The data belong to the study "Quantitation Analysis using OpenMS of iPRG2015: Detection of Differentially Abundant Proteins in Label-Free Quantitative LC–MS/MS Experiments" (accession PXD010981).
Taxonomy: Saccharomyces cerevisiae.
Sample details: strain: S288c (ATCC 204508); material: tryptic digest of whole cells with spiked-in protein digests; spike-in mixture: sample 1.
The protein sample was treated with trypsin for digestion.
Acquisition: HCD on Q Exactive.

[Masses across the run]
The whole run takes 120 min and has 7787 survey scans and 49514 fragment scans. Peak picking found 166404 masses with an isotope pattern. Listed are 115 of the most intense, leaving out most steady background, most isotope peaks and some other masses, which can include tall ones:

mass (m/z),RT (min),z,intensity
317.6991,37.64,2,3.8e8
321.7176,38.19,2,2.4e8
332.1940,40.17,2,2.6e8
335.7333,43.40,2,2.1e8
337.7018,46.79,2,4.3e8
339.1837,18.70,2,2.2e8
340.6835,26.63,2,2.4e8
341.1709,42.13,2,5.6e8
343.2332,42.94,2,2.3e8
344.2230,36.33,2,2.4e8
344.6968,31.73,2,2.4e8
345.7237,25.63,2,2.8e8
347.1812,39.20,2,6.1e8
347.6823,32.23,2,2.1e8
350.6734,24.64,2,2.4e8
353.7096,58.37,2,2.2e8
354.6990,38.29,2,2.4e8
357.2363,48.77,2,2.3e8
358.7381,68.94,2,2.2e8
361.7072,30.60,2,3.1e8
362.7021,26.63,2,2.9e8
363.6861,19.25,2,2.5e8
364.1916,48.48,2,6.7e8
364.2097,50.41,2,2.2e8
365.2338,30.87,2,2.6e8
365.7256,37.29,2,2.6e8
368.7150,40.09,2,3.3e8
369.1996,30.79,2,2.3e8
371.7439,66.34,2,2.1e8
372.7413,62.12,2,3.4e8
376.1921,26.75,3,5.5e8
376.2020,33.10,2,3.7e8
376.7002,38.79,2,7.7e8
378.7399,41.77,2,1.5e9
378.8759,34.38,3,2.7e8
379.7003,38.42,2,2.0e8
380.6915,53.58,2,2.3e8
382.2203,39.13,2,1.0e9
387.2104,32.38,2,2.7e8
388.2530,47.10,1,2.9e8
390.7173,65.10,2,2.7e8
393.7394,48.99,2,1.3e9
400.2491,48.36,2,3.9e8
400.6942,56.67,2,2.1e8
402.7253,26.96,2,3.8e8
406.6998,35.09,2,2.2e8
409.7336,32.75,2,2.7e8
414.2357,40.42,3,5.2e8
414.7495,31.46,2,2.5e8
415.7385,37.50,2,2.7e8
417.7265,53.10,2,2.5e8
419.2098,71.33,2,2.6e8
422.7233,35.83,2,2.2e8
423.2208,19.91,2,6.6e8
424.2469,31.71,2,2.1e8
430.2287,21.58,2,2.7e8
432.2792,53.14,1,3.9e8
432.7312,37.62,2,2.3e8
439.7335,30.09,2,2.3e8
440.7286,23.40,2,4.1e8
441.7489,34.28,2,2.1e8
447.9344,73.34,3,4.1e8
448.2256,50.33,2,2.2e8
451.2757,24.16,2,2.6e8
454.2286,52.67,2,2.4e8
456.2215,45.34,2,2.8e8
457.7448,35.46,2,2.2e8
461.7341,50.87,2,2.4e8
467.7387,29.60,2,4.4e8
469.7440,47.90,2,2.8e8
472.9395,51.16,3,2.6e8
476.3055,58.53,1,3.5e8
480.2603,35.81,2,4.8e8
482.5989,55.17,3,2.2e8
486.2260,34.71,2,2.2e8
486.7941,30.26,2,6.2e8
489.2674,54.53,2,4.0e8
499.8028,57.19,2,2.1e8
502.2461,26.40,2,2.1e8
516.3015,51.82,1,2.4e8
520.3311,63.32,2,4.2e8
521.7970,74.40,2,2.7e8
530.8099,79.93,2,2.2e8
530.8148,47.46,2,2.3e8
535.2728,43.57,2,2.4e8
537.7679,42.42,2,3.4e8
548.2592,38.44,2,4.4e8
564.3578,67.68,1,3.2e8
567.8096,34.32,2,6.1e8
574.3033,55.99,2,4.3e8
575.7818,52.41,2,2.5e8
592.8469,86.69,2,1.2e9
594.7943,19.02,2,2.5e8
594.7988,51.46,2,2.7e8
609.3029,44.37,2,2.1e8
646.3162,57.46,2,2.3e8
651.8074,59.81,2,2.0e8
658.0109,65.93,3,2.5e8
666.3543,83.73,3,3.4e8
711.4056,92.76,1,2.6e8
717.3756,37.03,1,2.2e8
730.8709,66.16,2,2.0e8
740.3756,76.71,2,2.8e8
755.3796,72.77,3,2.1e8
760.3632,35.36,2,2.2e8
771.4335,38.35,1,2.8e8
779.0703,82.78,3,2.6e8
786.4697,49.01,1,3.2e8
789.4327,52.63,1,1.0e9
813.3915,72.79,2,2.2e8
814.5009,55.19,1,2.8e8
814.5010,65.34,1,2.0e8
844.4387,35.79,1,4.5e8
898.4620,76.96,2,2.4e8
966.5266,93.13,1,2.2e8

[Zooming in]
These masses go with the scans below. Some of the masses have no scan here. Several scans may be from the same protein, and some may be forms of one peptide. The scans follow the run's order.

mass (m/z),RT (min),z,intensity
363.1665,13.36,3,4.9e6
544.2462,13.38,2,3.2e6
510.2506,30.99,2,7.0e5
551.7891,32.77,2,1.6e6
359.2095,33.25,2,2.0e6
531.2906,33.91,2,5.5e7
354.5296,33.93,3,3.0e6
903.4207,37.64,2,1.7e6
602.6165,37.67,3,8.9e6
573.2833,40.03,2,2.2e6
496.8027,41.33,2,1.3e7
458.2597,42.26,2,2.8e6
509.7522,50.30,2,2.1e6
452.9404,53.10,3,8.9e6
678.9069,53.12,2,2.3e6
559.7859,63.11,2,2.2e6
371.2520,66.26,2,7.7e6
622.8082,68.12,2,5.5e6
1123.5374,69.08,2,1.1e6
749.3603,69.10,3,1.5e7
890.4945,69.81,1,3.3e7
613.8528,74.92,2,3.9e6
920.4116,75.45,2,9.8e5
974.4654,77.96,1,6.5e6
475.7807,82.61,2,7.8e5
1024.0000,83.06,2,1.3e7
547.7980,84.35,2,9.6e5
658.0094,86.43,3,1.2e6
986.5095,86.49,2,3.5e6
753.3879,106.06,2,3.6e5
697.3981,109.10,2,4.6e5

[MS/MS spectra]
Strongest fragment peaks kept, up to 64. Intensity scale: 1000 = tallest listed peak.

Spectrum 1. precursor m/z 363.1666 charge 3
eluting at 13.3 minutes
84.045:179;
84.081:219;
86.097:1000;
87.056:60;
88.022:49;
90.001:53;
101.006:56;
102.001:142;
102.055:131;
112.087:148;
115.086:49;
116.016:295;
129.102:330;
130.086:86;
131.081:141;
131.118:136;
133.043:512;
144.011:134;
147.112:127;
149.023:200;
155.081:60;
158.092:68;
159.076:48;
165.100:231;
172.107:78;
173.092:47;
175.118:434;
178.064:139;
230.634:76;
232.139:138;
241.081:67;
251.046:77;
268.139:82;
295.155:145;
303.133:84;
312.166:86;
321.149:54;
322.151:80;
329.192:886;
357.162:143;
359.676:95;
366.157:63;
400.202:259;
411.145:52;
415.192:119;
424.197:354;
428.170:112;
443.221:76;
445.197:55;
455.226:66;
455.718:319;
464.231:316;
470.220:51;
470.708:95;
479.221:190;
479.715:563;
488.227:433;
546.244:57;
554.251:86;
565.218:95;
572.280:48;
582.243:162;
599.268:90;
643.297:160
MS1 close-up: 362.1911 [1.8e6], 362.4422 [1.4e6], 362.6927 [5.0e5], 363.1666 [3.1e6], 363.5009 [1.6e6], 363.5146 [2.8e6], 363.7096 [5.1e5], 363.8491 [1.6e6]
Call: C[Carbamidomethyl]QRPGC[Carbamidomethyl]PGR (confident)
Fragment ions:
m/z 329.192: y3
m/z 133.043: a1
m/z 175.118: y1
m/z 455.718: y8-17^2
m/z 464.231: y8^2
m/z 400.202: y7^2
m/z 165.100: y3^2
m/z 84.045: Q-17 immonium
m/z 582.243: b5-17
m/z 643.297: y6
m/z 112.087: R-17 immonium
m/z 357.162: precursor-18^3
m/z 232.139: y2
m/z 428.170: b3-17
m/z 599.268: b5
m/z 312.166: y3-17
m/z 322.151: y6^2
m/z 158.092: y1-17
m/z 546.244: y5
m/z 445.197: b3

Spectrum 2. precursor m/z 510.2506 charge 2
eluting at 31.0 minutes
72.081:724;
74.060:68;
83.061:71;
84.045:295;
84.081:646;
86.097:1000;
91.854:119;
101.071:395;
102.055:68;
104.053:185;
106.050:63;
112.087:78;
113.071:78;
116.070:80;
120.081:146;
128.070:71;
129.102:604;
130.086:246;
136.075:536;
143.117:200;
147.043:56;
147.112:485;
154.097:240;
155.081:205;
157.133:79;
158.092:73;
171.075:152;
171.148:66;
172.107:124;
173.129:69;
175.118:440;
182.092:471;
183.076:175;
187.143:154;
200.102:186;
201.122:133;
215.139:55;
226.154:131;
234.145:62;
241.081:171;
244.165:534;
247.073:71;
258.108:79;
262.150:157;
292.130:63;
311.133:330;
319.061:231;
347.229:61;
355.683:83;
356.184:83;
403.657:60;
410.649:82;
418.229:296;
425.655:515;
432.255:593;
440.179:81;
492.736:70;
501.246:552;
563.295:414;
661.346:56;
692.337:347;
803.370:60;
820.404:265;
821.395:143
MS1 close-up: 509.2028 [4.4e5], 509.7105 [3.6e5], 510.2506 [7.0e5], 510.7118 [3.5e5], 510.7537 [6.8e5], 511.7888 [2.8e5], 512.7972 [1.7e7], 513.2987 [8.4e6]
Call: QAQEMGLSR (confident)
Fragment ions:
m/z 86.097: L/I immonium
m/z 432.255: y4
m/z 501.246: precursor-18^2
m/z 182.092: b2-18
m/z 175.118: y1
m/z 563.295: y5
m/z 101.071: a1
m/z 692.337: y6
m/z 311.133: b3-17
m/z 84.045: E-18 immonium
m/z 200.102: b2
m/z 104.053: M immonium
m/z 183.076: b2-17
m/z 262.150: y2
m/z 201.122: internal LS
m/z 172.107: a2
m/z 440.179: b4-17
m/z 258.108: internal QE
m/z 112.087: R-17 immonium
m/z 158.092: y1-17
m/z 173.129: internal LS-28
m/z 102.055: E immonium
m/z 803.370: y7-17

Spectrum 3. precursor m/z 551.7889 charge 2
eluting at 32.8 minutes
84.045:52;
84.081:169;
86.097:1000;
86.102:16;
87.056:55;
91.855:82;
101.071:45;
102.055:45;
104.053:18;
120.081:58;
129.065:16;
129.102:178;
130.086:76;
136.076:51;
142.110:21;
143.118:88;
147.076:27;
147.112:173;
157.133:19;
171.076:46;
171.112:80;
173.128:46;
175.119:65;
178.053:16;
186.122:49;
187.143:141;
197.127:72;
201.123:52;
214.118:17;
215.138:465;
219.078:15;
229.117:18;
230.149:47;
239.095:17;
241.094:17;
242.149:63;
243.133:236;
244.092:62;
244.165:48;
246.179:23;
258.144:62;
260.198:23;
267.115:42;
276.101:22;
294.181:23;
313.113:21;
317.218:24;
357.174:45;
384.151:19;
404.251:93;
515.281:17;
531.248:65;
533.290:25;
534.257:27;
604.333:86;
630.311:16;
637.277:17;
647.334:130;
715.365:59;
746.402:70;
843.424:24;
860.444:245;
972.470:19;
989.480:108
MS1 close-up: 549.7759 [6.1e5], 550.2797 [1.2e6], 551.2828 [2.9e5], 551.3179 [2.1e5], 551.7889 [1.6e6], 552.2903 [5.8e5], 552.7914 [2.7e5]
Call: IENVNESAVK (confident)
Fragment ions:
m/z 86.097: L/I immonium
m/z 215.138: a2
m/z 860.444: y8
m/z 243.133: b2
m/z 129.102: y1-18
m/z 147.112: y1
m/z 84.081: K-17 immonium
m/z 647.334: y6
m/z 989.480: y9
m/z 404.251: y4
m/z 143.118: internal AV-28
m/z 171.112: internal AV
m/z 130.086: y1-17
m/z 746.402: y7
m/z 258.144: y5-18^2
m/z 244.092: internal EN
m/z 87.056: N immonium
m/z 84.045: E-18 immonium
m/z 186.122: internal NV-28
m/z 357.174: b3
m/z 102.055: E immonium
m/z 533.290: y5
m/z 843.424: y8-17
m/z 317.218: y3
m/z 246.179: y2
m/z 214.118: internal NV
m/z 515.281: y5-18
m/z 630.311: y6-17

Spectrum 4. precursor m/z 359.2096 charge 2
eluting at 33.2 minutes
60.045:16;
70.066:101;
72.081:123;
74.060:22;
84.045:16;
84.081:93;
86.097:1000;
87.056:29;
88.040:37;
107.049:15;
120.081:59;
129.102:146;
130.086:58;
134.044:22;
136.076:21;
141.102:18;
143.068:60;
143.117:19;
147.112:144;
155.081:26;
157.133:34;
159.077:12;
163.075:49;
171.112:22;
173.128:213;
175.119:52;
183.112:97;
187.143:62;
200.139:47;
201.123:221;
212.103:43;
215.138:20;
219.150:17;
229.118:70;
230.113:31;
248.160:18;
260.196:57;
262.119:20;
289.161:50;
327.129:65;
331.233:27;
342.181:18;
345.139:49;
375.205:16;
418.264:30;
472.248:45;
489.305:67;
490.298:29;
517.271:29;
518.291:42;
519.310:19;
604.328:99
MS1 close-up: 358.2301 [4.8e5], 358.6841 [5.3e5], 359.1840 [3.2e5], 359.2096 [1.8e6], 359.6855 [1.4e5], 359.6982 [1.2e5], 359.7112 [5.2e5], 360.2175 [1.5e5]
Call: LDASAIK (confident)
Fragment ions:
m/z 86.097: L/I immonium
m/z 201.123: a2
m/z 129.102: y1-18
m/z 147.112: y1
m/z 604.328: y6
m/z 84.081: K-17 immonium
m/z 229.118: b2
m/z 489.305: y5
m/z 130.086: y1-17
m/z 260.196: y2
m/z 345.139: internal DASA
m/z 212.103: internal ASA-18
m/z 88.040: D immonium
m/z 230.113: internal ASA
m/z 418.264: y4
m/z 331.233: y3
m/z 60.045: S immonium
m/z 159.077: internal AS

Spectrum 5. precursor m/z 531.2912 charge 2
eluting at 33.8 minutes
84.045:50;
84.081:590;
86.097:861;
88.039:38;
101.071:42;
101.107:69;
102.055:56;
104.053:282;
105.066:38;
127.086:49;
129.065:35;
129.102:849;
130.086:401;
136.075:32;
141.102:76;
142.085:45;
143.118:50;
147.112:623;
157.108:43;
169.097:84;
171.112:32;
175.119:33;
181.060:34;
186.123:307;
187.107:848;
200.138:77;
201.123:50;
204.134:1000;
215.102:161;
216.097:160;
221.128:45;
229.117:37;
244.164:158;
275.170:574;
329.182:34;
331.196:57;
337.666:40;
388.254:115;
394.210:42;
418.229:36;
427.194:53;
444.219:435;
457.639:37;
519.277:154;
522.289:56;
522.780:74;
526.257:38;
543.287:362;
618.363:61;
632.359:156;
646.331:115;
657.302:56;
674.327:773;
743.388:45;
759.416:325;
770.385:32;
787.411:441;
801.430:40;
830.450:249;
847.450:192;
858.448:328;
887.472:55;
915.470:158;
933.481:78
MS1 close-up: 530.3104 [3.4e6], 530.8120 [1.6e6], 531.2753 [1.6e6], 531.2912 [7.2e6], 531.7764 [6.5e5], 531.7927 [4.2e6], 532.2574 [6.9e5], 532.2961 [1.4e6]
Call: RATDVMLAGK (confident)
Fragment ions:
m/z 204.134: y2
m/z 86.097: L/I immonium
m/z 129.102: y1-18
m/z 187.107: y2-17
m/z 674.327: b6
m/z 147.112: y1
m/z 84.081: K-17 immonium
m/z 275.170: y3
m/z 787.411: b7
m/z 444.219: b4
m/z 130.086: y1-17
m/z 543.287: b5
m/z 858.448: b8
m/z 759.416: a7
m/z 186.123: y2-18
m/z 104.053: M immonium
m/z 830.450: a8
m/z 215.102: internal DV
m/z 915.470: b9
m/z 646.331: a6
m/z 388.254: y4
m/z 522.780: precursor-17^2
m/z 101.107: K immonium
m/z 618.363: y6
m/z 522.289: precursor-18^2
m/z 657.302: b6-17
m/z 887.472: y9-18
m/z 427.194: b4-17
m/z 101.071: internal AG-28
m/z 394.210: b7^2
m/z 337.666: b6^2
m/z 526.257: b5-17
m/z 88.039: D immonium
m/z 129.065: internal AG
m/z 770.385: b7-17

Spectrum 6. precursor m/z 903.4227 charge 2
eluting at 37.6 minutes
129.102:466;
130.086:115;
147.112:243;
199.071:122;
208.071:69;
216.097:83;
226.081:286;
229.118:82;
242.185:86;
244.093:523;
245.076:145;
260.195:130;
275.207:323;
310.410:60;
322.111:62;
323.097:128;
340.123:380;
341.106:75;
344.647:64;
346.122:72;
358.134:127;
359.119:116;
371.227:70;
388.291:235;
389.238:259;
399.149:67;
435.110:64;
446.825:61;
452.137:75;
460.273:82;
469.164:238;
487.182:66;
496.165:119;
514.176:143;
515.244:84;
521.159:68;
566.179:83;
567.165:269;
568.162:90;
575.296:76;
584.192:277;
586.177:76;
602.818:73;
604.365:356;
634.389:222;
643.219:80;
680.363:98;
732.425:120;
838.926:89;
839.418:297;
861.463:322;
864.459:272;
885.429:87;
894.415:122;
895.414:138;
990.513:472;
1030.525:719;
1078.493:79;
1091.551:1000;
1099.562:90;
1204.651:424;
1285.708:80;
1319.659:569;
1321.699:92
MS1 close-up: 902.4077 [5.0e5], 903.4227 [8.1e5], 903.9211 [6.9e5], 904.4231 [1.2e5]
Call: ENNEDLTEEQSEIKK (confident)
Fragment ions:
m/z 1091.551: y9
m/z 1319.659: y11
m/z 244.093: b2
m/z 990.513: y8
m/z 129.102: y1-18
m/z 1204.651: y10
m/z 340.123: b3-18
m/z 604.365: y5
m/z 275.207: y2
m/z 861.463: y7
m/z 226.081: b2-18
m/z 584.192: b5-18
m/z 147.112: y1
m/z 469.164: b4-18
m/z 388.291: y3
m/z 245.076: internal ED
m/z 358.134: b3
m/z 894.415: precursor-18^2
m/z 732.425: y6
m/z 359.119: internal NED
m/z 130.086: y1-17
m/z 242.185: internal IK
m/z 216.097: a2
m/z 229.118: internal DL
m/z 341.106: b3-17
m/z 602.818: y10^2
m/z 371.227: internal EIK
m/z 487.182: b4

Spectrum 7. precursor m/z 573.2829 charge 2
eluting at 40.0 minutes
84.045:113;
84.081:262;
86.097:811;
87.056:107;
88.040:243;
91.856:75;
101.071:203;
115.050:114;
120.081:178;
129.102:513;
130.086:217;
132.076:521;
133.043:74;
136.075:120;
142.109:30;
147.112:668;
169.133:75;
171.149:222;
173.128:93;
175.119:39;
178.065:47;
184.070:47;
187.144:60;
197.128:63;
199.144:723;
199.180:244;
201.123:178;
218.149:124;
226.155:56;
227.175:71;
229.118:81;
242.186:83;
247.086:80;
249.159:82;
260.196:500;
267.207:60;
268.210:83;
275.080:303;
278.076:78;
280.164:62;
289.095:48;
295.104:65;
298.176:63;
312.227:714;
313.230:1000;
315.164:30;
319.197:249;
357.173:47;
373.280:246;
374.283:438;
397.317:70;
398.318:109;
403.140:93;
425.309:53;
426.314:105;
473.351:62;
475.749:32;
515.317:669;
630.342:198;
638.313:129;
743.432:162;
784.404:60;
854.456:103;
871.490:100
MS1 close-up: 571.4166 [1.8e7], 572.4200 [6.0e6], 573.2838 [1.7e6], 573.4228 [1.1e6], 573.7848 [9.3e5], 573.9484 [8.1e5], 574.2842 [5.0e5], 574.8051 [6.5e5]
Call: NC[Carbamidomethyl]QLDPVTAK (confident)
Fragment ions:
m/z 86.097: L/I immonium
m/z 515.317: y5
m/z 147.112: y1
m/z 129.102: y1-18
m/z 275.080: b2
m/z 84.081: K-17 immonium
m/z 319.197: y3
m/z 88.040: D immonium
m/z 130.086: y1-17
m/z 101.071: Q immonium
m/z 630.342: y6
m/z 201.123: y2-17
m/z 743.432: y7
m/z 218.149: y2
m/z 84.045: Q-17 immonium
m/z 87.056: a1
m/z 854.456: y8-17
m/z 871.490: y8
m/z 403.140: b3
m/z 249.159: y5-18^2
m/z 247.086: a2
m/z 133.043: C(cam) immonium
m/z 298.176: internal PVT
m/z 280.164: internal PVT-18

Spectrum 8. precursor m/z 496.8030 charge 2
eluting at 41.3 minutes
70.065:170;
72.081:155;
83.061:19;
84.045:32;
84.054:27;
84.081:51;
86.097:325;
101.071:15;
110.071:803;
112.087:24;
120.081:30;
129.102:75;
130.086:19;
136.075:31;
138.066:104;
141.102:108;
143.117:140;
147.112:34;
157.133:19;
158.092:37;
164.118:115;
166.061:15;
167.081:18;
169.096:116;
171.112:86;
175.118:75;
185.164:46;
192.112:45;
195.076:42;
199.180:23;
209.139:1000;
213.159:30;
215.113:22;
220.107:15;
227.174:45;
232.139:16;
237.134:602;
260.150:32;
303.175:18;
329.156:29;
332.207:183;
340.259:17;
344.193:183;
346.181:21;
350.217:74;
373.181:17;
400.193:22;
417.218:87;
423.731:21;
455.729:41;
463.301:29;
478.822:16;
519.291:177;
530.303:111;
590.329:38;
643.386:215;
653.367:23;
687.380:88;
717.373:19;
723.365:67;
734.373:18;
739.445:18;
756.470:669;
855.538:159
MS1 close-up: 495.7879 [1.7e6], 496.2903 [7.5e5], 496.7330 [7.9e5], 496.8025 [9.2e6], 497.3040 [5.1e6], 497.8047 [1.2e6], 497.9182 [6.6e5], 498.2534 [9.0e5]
Call: HVILLANGR (confident)
Fragment ions:
m/z 209.139: a2
m/z 110.071: H immonium
m/z 756.470: y7
m/z 237.134: b2
m/z 86.097: L/I immonium
m/z 643.386: y6
m/z 332.207: b3-18
m/z 855.538: y8
m/z 72.081: V immonium
m/z 530.303: y5
m/z 417.218: y4
m/z 175.118: y1
m/z 350.217: b3
m/z 185.164: internal VI-28
m/z 227.174: internal IL
m/z 158.092: y1-17
m/z 213.159: internal VI
m/z 329.156: y3-17
m/z 463.301: b4
m/z 112.087: R-17 immonium
m/z 199.180: internal IL-28
m/z 215.113: y2-17
m/z 400.193: y4-17
m/z 346.181: y3
m/z 739.445: y7-17
m/z 340.259: internal ILL
m/z 232.139: y2

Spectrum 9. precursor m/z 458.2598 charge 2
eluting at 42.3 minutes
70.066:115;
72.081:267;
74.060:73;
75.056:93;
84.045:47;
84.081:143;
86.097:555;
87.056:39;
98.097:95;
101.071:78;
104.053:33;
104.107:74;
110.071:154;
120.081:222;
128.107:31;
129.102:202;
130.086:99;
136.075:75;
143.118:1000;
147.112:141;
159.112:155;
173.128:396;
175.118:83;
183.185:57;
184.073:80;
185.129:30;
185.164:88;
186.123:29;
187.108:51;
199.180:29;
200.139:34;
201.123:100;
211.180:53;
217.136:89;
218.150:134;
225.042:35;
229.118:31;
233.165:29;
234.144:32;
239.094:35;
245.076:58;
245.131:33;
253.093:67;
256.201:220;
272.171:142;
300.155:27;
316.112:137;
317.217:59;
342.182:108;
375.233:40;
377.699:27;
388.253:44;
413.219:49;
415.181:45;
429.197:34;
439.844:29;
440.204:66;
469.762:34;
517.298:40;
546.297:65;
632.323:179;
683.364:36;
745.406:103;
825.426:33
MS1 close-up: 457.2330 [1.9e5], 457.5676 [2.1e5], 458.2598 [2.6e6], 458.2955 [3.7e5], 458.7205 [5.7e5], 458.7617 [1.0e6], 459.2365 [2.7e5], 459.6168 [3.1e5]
Call: [Carbamidomethyl]-ILDEAVAK (fairly confident)
Fragment ions:
m/z 143.118: a1
m/z 86.097: L/I immonium
m/z 72.081: V immonium
m/z 256.201: a2
m/z 129.102: y1-18
m/z 632.323: y6
m/z 84.081: K-17 immonium
m/z 147.112: y1
m/z 316.112: internal DEA
m/z 218.150: y2
m/z 745.406: y7
m/z 201.123: y2-17
m/z 130.086: y1-17
m/z 317.217: y3
m/z 245.076: internal DE
m/z 84.045: E-18 immonium
m/z 415.181: internal DEAV
m/z 388.253: y4
m/z 517.298: y5
m/z 200.139: y2-18
m/z 429.197: internal LDEA
m/z 229.118: internal LD
m/z 300.155: internal EAV

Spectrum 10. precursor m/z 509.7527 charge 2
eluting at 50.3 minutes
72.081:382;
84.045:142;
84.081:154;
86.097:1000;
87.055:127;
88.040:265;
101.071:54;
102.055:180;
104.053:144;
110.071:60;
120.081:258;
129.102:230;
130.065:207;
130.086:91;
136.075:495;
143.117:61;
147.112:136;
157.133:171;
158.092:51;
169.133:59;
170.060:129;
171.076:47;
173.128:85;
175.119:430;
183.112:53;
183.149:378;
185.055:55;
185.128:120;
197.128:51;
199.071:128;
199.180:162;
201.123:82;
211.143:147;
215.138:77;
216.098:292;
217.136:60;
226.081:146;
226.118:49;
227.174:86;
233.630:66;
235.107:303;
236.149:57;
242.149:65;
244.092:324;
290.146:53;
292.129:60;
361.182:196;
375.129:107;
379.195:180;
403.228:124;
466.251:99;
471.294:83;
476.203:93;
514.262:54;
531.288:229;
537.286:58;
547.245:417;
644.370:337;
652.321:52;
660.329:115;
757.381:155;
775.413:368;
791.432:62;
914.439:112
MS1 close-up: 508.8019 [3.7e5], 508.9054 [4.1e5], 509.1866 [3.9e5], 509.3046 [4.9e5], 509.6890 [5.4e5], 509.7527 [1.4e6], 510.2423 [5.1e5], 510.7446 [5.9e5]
Call: NEMLQIDR (confident)
Fragment ions:
m/z 86.097: L/I immonium
m/z 175.119: y1
m/z 775.413: y6
m/z 644.370: y5
m/z 244.092: b2
m/z 216.098: a2
m/z 88.040: D immonium
m/z 531.288: y4
m/z 102.055: E immonium
m/z 226.081: b2-18
m/z 104.053: M immonium
m/z 84.045: E-18 immonium
m/z 87.055: a1
m/z 403.228: y3
m/z 375.129: b3
m/z 101.071: Q immonium
m/z 514.262: y4-17
m/z 290.146: y2
m/z 158.092: y1-17

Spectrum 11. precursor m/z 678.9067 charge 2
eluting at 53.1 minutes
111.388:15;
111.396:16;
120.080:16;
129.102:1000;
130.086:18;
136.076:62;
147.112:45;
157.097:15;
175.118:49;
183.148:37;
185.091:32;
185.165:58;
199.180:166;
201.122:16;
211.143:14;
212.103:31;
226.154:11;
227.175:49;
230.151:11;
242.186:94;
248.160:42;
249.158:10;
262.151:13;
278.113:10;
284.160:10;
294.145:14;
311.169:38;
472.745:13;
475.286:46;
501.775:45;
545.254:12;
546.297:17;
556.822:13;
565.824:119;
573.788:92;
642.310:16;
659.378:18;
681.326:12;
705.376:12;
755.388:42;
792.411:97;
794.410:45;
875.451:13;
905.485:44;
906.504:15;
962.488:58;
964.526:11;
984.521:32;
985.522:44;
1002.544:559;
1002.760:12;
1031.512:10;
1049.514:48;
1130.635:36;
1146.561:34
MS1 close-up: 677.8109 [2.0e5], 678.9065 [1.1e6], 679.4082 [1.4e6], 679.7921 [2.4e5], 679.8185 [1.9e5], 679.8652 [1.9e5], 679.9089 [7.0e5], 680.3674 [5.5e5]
Call: ILKPISTENLTK (confident)
Fragment ions:
m/z 129.102: y1-18
m/z 1002.544: y9
m/z 199.180: a2
m/z 565.824: y10^2
m/z 792.411: y7
m/z 242.186: internal LK
m/z 227.175: b2
m/z 475.286: y4
m/z 501.775: y9^2
m/z 147.112: y1
m/z 985.522: y9-17
m/z 905.485: y8
m/z 248.160: y2
m/z 183.148: internal PI-28
m/z 1130.635: y10
m/z 130.086: y1-17
m/z 201.122: internal IS
m/z 642.310: internal PISTEN
m/z 211.143: internal PI
m/z 556.822: y10-18^2
m/z 705.376: y6
m/z 226.154: internal KP
m/z 230.151: y2-18

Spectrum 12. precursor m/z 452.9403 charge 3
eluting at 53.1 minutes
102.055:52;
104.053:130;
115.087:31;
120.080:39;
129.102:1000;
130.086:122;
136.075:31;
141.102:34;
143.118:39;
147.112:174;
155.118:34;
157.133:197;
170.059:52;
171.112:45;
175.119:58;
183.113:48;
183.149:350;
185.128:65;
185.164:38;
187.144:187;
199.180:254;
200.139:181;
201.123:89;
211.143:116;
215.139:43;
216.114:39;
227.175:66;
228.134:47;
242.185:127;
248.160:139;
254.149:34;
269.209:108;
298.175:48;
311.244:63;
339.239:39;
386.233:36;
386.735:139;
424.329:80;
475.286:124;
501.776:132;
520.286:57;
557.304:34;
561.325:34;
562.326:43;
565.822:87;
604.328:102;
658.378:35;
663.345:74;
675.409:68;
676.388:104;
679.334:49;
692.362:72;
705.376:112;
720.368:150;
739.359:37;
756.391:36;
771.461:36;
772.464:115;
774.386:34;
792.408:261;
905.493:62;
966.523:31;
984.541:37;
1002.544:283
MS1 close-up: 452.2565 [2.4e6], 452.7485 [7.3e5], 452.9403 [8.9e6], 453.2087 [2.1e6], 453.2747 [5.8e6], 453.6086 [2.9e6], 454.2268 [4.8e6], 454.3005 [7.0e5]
Same neutral mass as scan 11, at another charge and at about the same time. Shared peaks include scan 11's y2, y4, y6, y7, y8, y9, y9^2 and y10^2.
Call: ILKPISTENLTK (confident)
Fragment ions:
m/z 129.102: y1-18
m/z 1002.544: y9
m/z 792.408: y7
m/z 199.180: a2
m/z 147.112: y1
m/z 248.160: y2
m/z 501.776: y9^2
m/z 475.286: y4
m/z 130.086: y1-17
m/z 705.376: y6
m/z 604.328: y5
m/z 565.822: y10^2
m/z 227.175: b2
m/z 905.493: y8
m/z 102.055: E immonium
m/z 298.175: internal PIS
m/z 339.239: internal LKP
m/z 984.541: y9-18
m/z 557.304: y10-17^2

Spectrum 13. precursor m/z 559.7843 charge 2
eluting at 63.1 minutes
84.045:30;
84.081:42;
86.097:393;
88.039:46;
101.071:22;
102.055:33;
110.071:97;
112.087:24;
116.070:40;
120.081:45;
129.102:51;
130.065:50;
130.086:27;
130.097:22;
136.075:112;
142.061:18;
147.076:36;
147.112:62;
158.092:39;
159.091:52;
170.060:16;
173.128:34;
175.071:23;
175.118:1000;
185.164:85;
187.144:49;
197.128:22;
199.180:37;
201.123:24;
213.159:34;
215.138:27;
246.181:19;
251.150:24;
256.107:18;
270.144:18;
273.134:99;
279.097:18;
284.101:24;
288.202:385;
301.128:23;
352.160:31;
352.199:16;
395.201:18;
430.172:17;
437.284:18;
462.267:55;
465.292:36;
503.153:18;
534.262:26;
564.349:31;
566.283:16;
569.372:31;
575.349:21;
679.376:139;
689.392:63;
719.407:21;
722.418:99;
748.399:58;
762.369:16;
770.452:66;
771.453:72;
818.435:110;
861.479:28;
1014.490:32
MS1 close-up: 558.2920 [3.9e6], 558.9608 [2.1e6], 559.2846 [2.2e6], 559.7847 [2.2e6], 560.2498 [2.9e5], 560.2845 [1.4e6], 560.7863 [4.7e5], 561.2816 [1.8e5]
Call: NWENISLSR (confident)
Fragment ions:
m/z 175.118: y1
m/z 86.097: L/I immonium
m/z 818.435: y7
m/z 273.134: a2
m/z 689.392: y6
m/z 462.267: y4
m/z 159.091: W immonium
m/z 158.092: y1-17
m/z 173.128: internal IS-28
m/z 102.055: E immonium
m/z 84.045: E-18 immonium
m/z 112.087: R-17 immonium
m/z 284.101: b2-17
m/z 201.123: internal IS
m/z 301.128: b2
m/z 575.349: y5
m/z 430.172: b3

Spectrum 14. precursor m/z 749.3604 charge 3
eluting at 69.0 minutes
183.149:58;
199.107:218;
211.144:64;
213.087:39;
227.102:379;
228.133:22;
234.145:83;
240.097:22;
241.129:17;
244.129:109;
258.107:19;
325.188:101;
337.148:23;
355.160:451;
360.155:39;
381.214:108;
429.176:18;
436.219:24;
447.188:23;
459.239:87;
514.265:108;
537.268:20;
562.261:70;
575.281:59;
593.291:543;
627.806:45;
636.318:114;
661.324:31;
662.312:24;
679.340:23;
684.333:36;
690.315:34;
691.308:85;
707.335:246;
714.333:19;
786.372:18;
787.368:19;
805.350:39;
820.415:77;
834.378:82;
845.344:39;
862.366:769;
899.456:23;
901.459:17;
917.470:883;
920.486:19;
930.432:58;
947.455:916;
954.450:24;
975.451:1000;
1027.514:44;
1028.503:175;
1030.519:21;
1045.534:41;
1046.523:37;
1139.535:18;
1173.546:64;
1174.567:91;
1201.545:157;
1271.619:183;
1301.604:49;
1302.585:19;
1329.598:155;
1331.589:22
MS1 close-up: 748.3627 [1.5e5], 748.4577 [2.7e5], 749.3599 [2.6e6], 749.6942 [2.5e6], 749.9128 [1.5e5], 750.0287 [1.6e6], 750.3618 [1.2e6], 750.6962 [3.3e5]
Call: REFEEGGGLPEQPLNPDFSK (confident)
Fragment ions:
m/z 975.451: b9
m/z 947.455: a9
m/z 917.470: y8
m/z 862.366: b8
m/z 593.291: y5
m/z 355.160: internal PEQ
m/z 227.102: internal PE
m/z 707.335: y6
m/z 199.107: internal PE-28
m/z 1271.619: y11
m/z 1028.503: y9-17
m/z 1201.545: b11
m/z 1329.598: b12
m/z 636.318: y11^2
m/z 514.265: y9-18^2
m/z 381.214: y3
m/z 325.188: internal PLN
m/z 1174.567: y10
m/z 459.239: y8^2
m/z 691.308: b5
m/z 234.145: y2
m/z 820.415: y7
m/z 562.261: b4
m/z 211.144: internal LP
m/z 1173.546: a11
m/z 575.281: y5-18
m/z 183.149: internal LP-28
m/z 1301.604: a12
m/z 627.806: y11-17^2
m/z 1027.514: y9-18
m/z 1045.534: y9
m/z 845.344: b8-17
m/z 360.155: internal PDF
m/z 805.350: b7
m/z 213.087: internal PD
m/z 684.333: y12-17^2
m/z 690.315: y6-17
m/z 679.340: internal PEQPLN
m/z 447.188: internal PDFS
m/z 899.456: y8-18
m/z 337.148: b5-18^2
m/z 240.097: internal EQ-18
m/z 228.133: internal LN
m/z 537.268: internal PLNPD
m/z 258.107: internal EQ

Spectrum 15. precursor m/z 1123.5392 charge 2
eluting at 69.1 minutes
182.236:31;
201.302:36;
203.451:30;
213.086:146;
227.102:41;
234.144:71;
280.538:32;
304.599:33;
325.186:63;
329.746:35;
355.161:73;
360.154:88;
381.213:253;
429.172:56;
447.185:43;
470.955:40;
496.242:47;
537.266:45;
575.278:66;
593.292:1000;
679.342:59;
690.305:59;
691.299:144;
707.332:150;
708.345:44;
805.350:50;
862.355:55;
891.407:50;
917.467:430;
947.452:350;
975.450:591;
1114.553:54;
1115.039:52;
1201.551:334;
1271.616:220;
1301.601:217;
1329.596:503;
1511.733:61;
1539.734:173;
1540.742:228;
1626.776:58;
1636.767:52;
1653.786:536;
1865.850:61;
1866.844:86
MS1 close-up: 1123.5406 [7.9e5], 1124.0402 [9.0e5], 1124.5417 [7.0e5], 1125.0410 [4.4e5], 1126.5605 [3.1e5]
The same neutral mass as scan 14, at another charge and at about the same time. The peaks in common include scan 14's b11, b12, y2, y3, y5, y6, y8 and y11.
Call: REFEEGGGLPEQPLNPDFSK (confident)
Fragment ions:
m/z 593.292: y5
m/z 975.450: b9
m/z 1653.786: b15
m/z 1329.596: b12
m/z 917.467: y8
m/z 947.452: a9
m/z 1201.551: b11
m/z 381.213: y3
m/z 1540.742: b14 isotope
m/z 1271.616: y11
m/z 1301.601: a12
m/z 1539.734: b14
m/z 707.332: y6
m/z 213.086: internal PD
m/z 691.299: b5
m/z 360.154: internal PDF
m/z 1866.844: b17 isotope
m/z 355.161: internal PEQ
m/z 234.144: y2
m/z 575.278: y5-18
m/z 325.186: internal PLN
m/z 1865.850: b17
m/z 1511.733: a14
m/z 679.342: internal PEQPLN
m/z 690.305: y6-17
m/z 862.355: b8
m/z 1636.767: b15-17
m/z 1115.039: precursor-17^2
m/z 805.350: b7
m/z 496.242: y4
m/z 537.266: internal PLNPD
m/z 447.185: internal PDFS
m/z 227.102: internal PE

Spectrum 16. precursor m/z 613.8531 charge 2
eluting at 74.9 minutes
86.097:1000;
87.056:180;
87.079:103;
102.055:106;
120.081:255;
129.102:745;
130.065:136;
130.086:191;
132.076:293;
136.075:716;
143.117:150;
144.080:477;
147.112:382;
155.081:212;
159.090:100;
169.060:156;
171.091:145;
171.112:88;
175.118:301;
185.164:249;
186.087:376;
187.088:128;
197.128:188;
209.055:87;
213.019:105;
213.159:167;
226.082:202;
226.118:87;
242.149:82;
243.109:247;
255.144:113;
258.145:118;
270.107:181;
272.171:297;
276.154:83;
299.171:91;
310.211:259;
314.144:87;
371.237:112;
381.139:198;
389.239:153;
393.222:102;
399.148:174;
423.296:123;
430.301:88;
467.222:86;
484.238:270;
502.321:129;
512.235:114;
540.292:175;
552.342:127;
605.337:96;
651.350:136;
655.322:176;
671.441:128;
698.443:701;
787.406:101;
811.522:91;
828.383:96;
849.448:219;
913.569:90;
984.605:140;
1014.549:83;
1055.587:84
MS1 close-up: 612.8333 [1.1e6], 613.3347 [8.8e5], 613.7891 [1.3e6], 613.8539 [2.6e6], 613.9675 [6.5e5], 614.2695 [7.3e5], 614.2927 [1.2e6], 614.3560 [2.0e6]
Call: NQAELLQLAVK (fairly confident)
Fragment ions:
m/z 86.097: L/I immonium
m/z 129.102: y1-18
m/z 147.112: y1
m/z 243.109: b2
m/z 226.082: b2-17
m/z 130.086: y1-17
m/z 87.056: a1
m/z 984.605: y9
m/z 651.350: b6-18
m/z 671.441: y6
m/z 102.055: E immonium
m/z 913.569: y8
m/z 430.301: y4
m/z 314.144: b3

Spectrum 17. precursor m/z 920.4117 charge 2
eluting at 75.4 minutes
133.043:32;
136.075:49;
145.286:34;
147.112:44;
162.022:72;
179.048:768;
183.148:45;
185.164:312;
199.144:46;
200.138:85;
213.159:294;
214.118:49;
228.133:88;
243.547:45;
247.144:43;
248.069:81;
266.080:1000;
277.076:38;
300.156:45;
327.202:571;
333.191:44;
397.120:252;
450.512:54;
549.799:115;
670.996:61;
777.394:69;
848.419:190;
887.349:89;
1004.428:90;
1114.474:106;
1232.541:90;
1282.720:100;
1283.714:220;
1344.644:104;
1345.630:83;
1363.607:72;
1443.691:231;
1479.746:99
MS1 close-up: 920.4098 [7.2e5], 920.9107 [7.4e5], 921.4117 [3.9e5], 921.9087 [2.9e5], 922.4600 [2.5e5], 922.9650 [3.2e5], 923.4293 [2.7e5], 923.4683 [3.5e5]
Call: LVNLGC[Carbamidomethyl]ATGHSSFVMSC[Carbamidomethyl] (fairly confident)
Fragment ions:
m/z 266.080: y2
m/z 179.048: y1
m/z 327.202: b3
m/z 185.164: a2
m/z 213.159: b2
m/z 397.120: y3
m/z 1443.691: b14
m/z 1344.644: b13
m/z 228.133: internal NL
m/z 200.138: internal NL-28
m/z 248.069: y2-18
m/z 214.118: internal VN
m/z 247.144: internal FV
m/z 133.043: C(cam) immonium

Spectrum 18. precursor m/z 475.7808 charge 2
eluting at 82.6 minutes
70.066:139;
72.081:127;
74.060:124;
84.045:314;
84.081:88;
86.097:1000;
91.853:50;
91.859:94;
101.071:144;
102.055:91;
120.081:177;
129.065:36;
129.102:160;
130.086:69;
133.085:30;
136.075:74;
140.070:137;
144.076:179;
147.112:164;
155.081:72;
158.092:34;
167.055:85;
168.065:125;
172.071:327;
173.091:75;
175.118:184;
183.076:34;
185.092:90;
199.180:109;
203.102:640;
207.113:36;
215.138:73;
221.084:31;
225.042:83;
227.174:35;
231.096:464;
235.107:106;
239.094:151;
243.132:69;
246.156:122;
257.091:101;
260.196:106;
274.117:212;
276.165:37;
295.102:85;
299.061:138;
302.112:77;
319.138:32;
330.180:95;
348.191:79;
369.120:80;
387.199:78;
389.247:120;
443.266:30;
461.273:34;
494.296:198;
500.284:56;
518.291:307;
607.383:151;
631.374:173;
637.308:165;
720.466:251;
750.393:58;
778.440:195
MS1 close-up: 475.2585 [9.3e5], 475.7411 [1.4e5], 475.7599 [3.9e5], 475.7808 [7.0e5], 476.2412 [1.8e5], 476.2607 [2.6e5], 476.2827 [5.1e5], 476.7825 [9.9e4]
Call: TELISFLK (confident)
Fragment ions:
m/z 86.097: L/I immonium
m/z 203.102: a2
m/z 231.096: b2
m/z 84.045: E-18 immonium
m/z 720.466: y6
m/z 494.296: y4
m/z 120.081: F immonium
m/z 147.112: y1
m/z 129.102: y1-18
m/z 607.383: y5
m/z 74.060: a1
m/z 260.196: y2
m/z 330.180: internal ISF-18
m/z 102.055: E immonium
m/z 84.081: K-17 immonium
m/z 348.191: internal ISF
m/z 130.086: y1-17
m/z 461.273: internal LISF

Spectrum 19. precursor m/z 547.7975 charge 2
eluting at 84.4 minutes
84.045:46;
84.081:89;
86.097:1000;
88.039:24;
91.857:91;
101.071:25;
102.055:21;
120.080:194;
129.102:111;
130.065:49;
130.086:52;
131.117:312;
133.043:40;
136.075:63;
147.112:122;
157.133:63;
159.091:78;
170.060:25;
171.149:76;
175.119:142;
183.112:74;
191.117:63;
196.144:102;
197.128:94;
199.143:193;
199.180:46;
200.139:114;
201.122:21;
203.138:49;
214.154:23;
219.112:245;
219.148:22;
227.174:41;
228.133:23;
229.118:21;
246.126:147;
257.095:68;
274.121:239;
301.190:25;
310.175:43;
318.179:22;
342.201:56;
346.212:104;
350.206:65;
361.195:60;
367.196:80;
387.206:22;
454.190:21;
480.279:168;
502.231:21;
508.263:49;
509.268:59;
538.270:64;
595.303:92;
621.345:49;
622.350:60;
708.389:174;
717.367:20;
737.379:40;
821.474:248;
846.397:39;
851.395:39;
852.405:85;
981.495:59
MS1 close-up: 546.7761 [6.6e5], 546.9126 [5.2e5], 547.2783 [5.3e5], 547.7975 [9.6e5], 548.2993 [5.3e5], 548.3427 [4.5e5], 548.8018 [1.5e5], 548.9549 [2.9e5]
Call: LC[Carbamidomethyl]LLDLGYK (confident)
Fragment ions:
m/z 86.097: L/I immonium
m/z 821.474: y7
m/z 274.121: b2
m/z 708.389: y6
m/z 480.279: y4
m/z 246.126: a2
m/z 147.112: y1
m/z 129.102: y1-18
m/z 595.303: y5
m/z 84.081: K-17 immonium
m/z 367.196: y3
m/z 136.075: Y immonium
m/z 981.495: y8
m/z 342.201: internal LLD
m/z 130.086: y1-17
m/z 199.180: internal LL-28
m/z 310.175: y2
m/z 227.174: internal LL
m/z 133.043: C(cam) immonium
m/z 88.039: D immonium
m/z 387.206: b3
m/z 201.122: internal LD-28
m/z 502.231: internal C[Carbamidomethyl]LLD
m/z 229.118: internal LD

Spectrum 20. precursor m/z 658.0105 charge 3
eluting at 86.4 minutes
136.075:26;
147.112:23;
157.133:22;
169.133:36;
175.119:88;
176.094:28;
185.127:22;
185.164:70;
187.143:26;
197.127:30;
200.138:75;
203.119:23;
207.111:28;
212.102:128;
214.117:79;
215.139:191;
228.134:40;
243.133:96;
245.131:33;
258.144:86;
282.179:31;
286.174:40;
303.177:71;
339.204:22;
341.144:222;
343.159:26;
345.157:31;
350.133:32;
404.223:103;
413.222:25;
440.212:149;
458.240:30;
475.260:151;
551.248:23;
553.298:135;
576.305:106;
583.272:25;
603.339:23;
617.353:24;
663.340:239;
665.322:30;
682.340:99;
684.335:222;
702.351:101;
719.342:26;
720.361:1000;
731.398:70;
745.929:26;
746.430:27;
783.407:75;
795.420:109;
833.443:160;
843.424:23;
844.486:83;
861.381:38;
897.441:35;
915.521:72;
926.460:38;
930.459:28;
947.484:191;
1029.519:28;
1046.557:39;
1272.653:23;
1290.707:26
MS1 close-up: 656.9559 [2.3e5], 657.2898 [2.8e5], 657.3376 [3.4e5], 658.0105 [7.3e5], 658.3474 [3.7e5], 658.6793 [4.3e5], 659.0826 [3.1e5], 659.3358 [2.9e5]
Call: LEPNEVLMVNIGSTATGAR (confident)
Fragment ions:
m/z 720.361: y8
m/z 663.340: y7
m/z 684.335: internal PNEVLM
m/z 341.144: internal EPN
m/z 215.139: a2
m/z 947.484: y10
m/z 833.443: y9
m/z 475.260: y5
m/z 440.212: internal PNEV
m/z 553.298: internal PNEVL
m/z 212.102: internal PN
m/z 795.420: b7
m/z 576.305: y6
m/z 404.223: y4
m/z 702.351: y8-18
m/z 682.340: b6
m/z 243.133: b2
m/z 175.119: y1
m/z 258.144: internal IGS
m/z 214.117: internal VN
m/z 200.138: internal NI-28
m/z 303.177: y3
m/z 228.134: internal NI
m/z 1046.557: y11
m/z 926.460: b8
m/z 245.131: internal LM
m/z 345.157: internal MVN
m/z 458.240: y5-17
m/z 1029.519: y11-17
m/z 930.459: y10-17
m/z 343.159: internal NEV
m/z 583.272: b5

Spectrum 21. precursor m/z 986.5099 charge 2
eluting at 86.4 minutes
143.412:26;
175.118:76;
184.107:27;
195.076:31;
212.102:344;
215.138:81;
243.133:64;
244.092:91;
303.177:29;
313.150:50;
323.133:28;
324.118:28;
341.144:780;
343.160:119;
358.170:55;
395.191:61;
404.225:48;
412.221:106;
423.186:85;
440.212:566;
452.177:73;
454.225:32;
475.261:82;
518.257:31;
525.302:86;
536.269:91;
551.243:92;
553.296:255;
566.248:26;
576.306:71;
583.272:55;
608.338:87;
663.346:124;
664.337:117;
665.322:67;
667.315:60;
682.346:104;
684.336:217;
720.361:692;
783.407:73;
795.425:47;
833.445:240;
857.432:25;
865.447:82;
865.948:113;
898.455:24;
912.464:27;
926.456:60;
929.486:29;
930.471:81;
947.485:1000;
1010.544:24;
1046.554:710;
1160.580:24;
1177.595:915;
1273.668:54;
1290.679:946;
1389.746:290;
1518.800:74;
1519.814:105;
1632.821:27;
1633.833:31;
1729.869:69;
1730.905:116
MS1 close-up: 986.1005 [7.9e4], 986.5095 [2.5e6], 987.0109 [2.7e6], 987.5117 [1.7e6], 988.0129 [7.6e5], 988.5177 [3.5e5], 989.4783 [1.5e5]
The same neutral mass as scan 20, at another charge and at about the same time. The peaks in common include that scan's y4, y5, y6, y7, y8, y9, y10 and y11.
Call: LEPNEVLMVNIGSTATGAR (confident)
Fragment ions:
m/z 947.485: y10
m/z 1290.679: y13
m/z 1177.595: y12
m/z 341.144: internal EPN
m/z 1046.554: y11
m/z 720.361: y8
m/z 440.212: internal PNEV
m/z 212.102: internal PN
m/z 1389.746: y14
m/z 553.296: internal PNEVL
m/z 833.445: y9
m/z 684.336: internal PNEVLM
m/z 663.346: y7
m/z 343.160: internal NEV
m/z 664.337: b6-18
m/z 865.948: y17^2 isotope
m/z 1519.814: y15 isotope
m/z 682.346: b6
m/z 244.092: internal NE
m/z 475.261: y5
m/z 865.447: y17^2
m/z 215.138: a2
m/z 930.471: y10-17
m/z 175.118: y1
m/z 1518.800: y15
m/z 576.306: y6
m/z 1729.869: y17
m/z 665.322: b6-17
m/z 243.133: b2
m/z 926.456: b8
m/z 583.272: b5
m/z 1273.668: y13-17
m/z 404.225: y4
m/z 795.425: b7
m/z 454.225: b4
m/z 1633.833: y16 isotope
m/z 929.486: y10-18
m/z 303.177: y3
m/z 323.133: internal EPN-18
m/z 184.107: internal PN-28
m/z 1632.821: y16
m/z 566.248: b5-17
m/z 1160.580: y12-17

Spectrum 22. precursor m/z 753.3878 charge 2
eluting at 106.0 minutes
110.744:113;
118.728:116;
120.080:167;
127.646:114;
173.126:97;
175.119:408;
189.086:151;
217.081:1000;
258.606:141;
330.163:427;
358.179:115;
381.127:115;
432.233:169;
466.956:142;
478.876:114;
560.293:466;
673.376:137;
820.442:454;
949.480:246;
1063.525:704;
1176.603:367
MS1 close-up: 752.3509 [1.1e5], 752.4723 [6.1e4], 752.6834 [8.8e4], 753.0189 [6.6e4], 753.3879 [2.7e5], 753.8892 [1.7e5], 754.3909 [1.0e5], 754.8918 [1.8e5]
Call: SEIINEFIQAWR (confident)
Fragment ions:
m/z 217.081: b2
m/z 1063.525: y8
m/z 560.293: y4
m/z 820.442: y6
m/z 330.163: b3
m/z 175.119: y1
m/z 1176.603: y9
m/z 949.480: y7
m/z 432.233: y3
m/z 120.080: F immonium
m/z 189.086: a2
m/z 673.376: y5

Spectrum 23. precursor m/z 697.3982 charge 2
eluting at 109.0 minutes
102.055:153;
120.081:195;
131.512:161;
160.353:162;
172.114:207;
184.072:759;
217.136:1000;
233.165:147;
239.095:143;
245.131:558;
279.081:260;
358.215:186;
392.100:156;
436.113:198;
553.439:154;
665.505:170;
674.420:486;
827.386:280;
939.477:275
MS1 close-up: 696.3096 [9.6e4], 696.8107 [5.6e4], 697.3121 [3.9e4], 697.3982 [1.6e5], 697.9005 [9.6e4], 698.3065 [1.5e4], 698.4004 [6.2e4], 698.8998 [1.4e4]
Call: MLIFTNPGLIFK (fairly confident)
Fragment ions:
m/z 217.136: a2
m/z 245.131: b2
m/z 674.420: y6
m/z 120.081: F immonium
m/z 358.215: b3

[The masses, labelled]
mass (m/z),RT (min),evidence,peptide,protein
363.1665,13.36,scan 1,C[Carbamidomethyl]QRPGC[Carbamidomethyl]PGR,GCD11
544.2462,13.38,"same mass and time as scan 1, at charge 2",C[Carbamidomethyl]QRPGC[Carbamidomethyl]PGR,GCD11
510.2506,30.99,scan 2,QAQEMGLSR,NPL4
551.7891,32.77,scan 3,IENVNESAVK,SHE4
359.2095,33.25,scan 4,LDASAIK,MSH2
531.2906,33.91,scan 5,RATDVMLAGK,SAH1
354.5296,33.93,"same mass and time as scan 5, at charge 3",RATDVMLAGK,SAH1
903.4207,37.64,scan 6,ENNEDLTEEQSEIKK,MGE1
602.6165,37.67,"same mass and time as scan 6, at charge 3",ENNEDLTEEQSEIKK,MGE1
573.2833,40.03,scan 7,NC[Carbamidomethyl]QLDPVTAK,MSH2
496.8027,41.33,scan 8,HVILLANGR,SAH1
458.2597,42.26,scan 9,[Carbamidomethyl]-ILDEAVAK,SAH1
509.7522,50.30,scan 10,NEMLQIDR,NPL4
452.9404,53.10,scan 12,ILKPISTENLTK,SLC1
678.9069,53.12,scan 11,ILKPISTENLTK,SLC1
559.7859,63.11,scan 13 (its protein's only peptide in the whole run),NWENISLSR,RNH202 (rests on one peptide)
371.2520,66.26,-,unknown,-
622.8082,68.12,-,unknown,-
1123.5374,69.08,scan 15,REFEEGGGLPEQPLNPDFSK,GCD11
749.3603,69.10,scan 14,REFEEGGGLPEQPLNPDFSK,GCD11
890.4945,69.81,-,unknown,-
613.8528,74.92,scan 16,NQAELLQLAVK,NUP192
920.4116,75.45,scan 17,LVNLGC[Carbamidomethyl]ATGHSSFVMSC[Carbamidomethyl],SAH1
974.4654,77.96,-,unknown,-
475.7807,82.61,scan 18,TELISFLK,SHE4
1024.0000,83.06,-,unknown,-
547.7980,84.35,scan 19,LC[Carbamidomethyl]LLDLGYK,MSH2
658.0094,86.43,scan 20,LEPNEVLMVNIGSTATGAR,GCD11
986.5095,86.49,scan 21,LEPNEVLMVNIGSTATGAR,GCD11
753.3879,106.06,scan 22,SEIINEFIQAWR,NPL4
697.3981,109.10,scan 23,MLIFTNPGLIFK,SHE4

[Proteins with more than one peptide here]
- Scans 1, 14, 15, 20 and 21: 3 peptides of Eukaryotic translation initiation factor 2 subunit gamma (GCD11, P32481). These scans cover residues 67-86, 174-182 and 456-474 of its 527 residues.
- Scans 2, 10 and 22: 3 peptides of Nuclear protein localization protein 4 (NPL4, P33755). These scans cover residues 242-253 and 305-321 of its 580 residues.
- Scans 3, 18 and 23: 3 peptides of SWI5-dependent HO expression protein 4 (SHE4, P51534). These scans cover residues 346-355, 467-474 and 539-550 of its 789 residues.
- Scans 4, 7 and 19: 3 peptides of DNA mismatch repair protein MSH2 (MSH2, P25847). These scans cover residues 66-75, 97-105 and 297-303 of its 964 residues.
- Scans 5, 8, 9 and 17: 4 peptides of Adenosylhomocysteinase (SAH1, P39954). These scans cover residues 208-217, 338-363 and 406-413 of its 449 residues.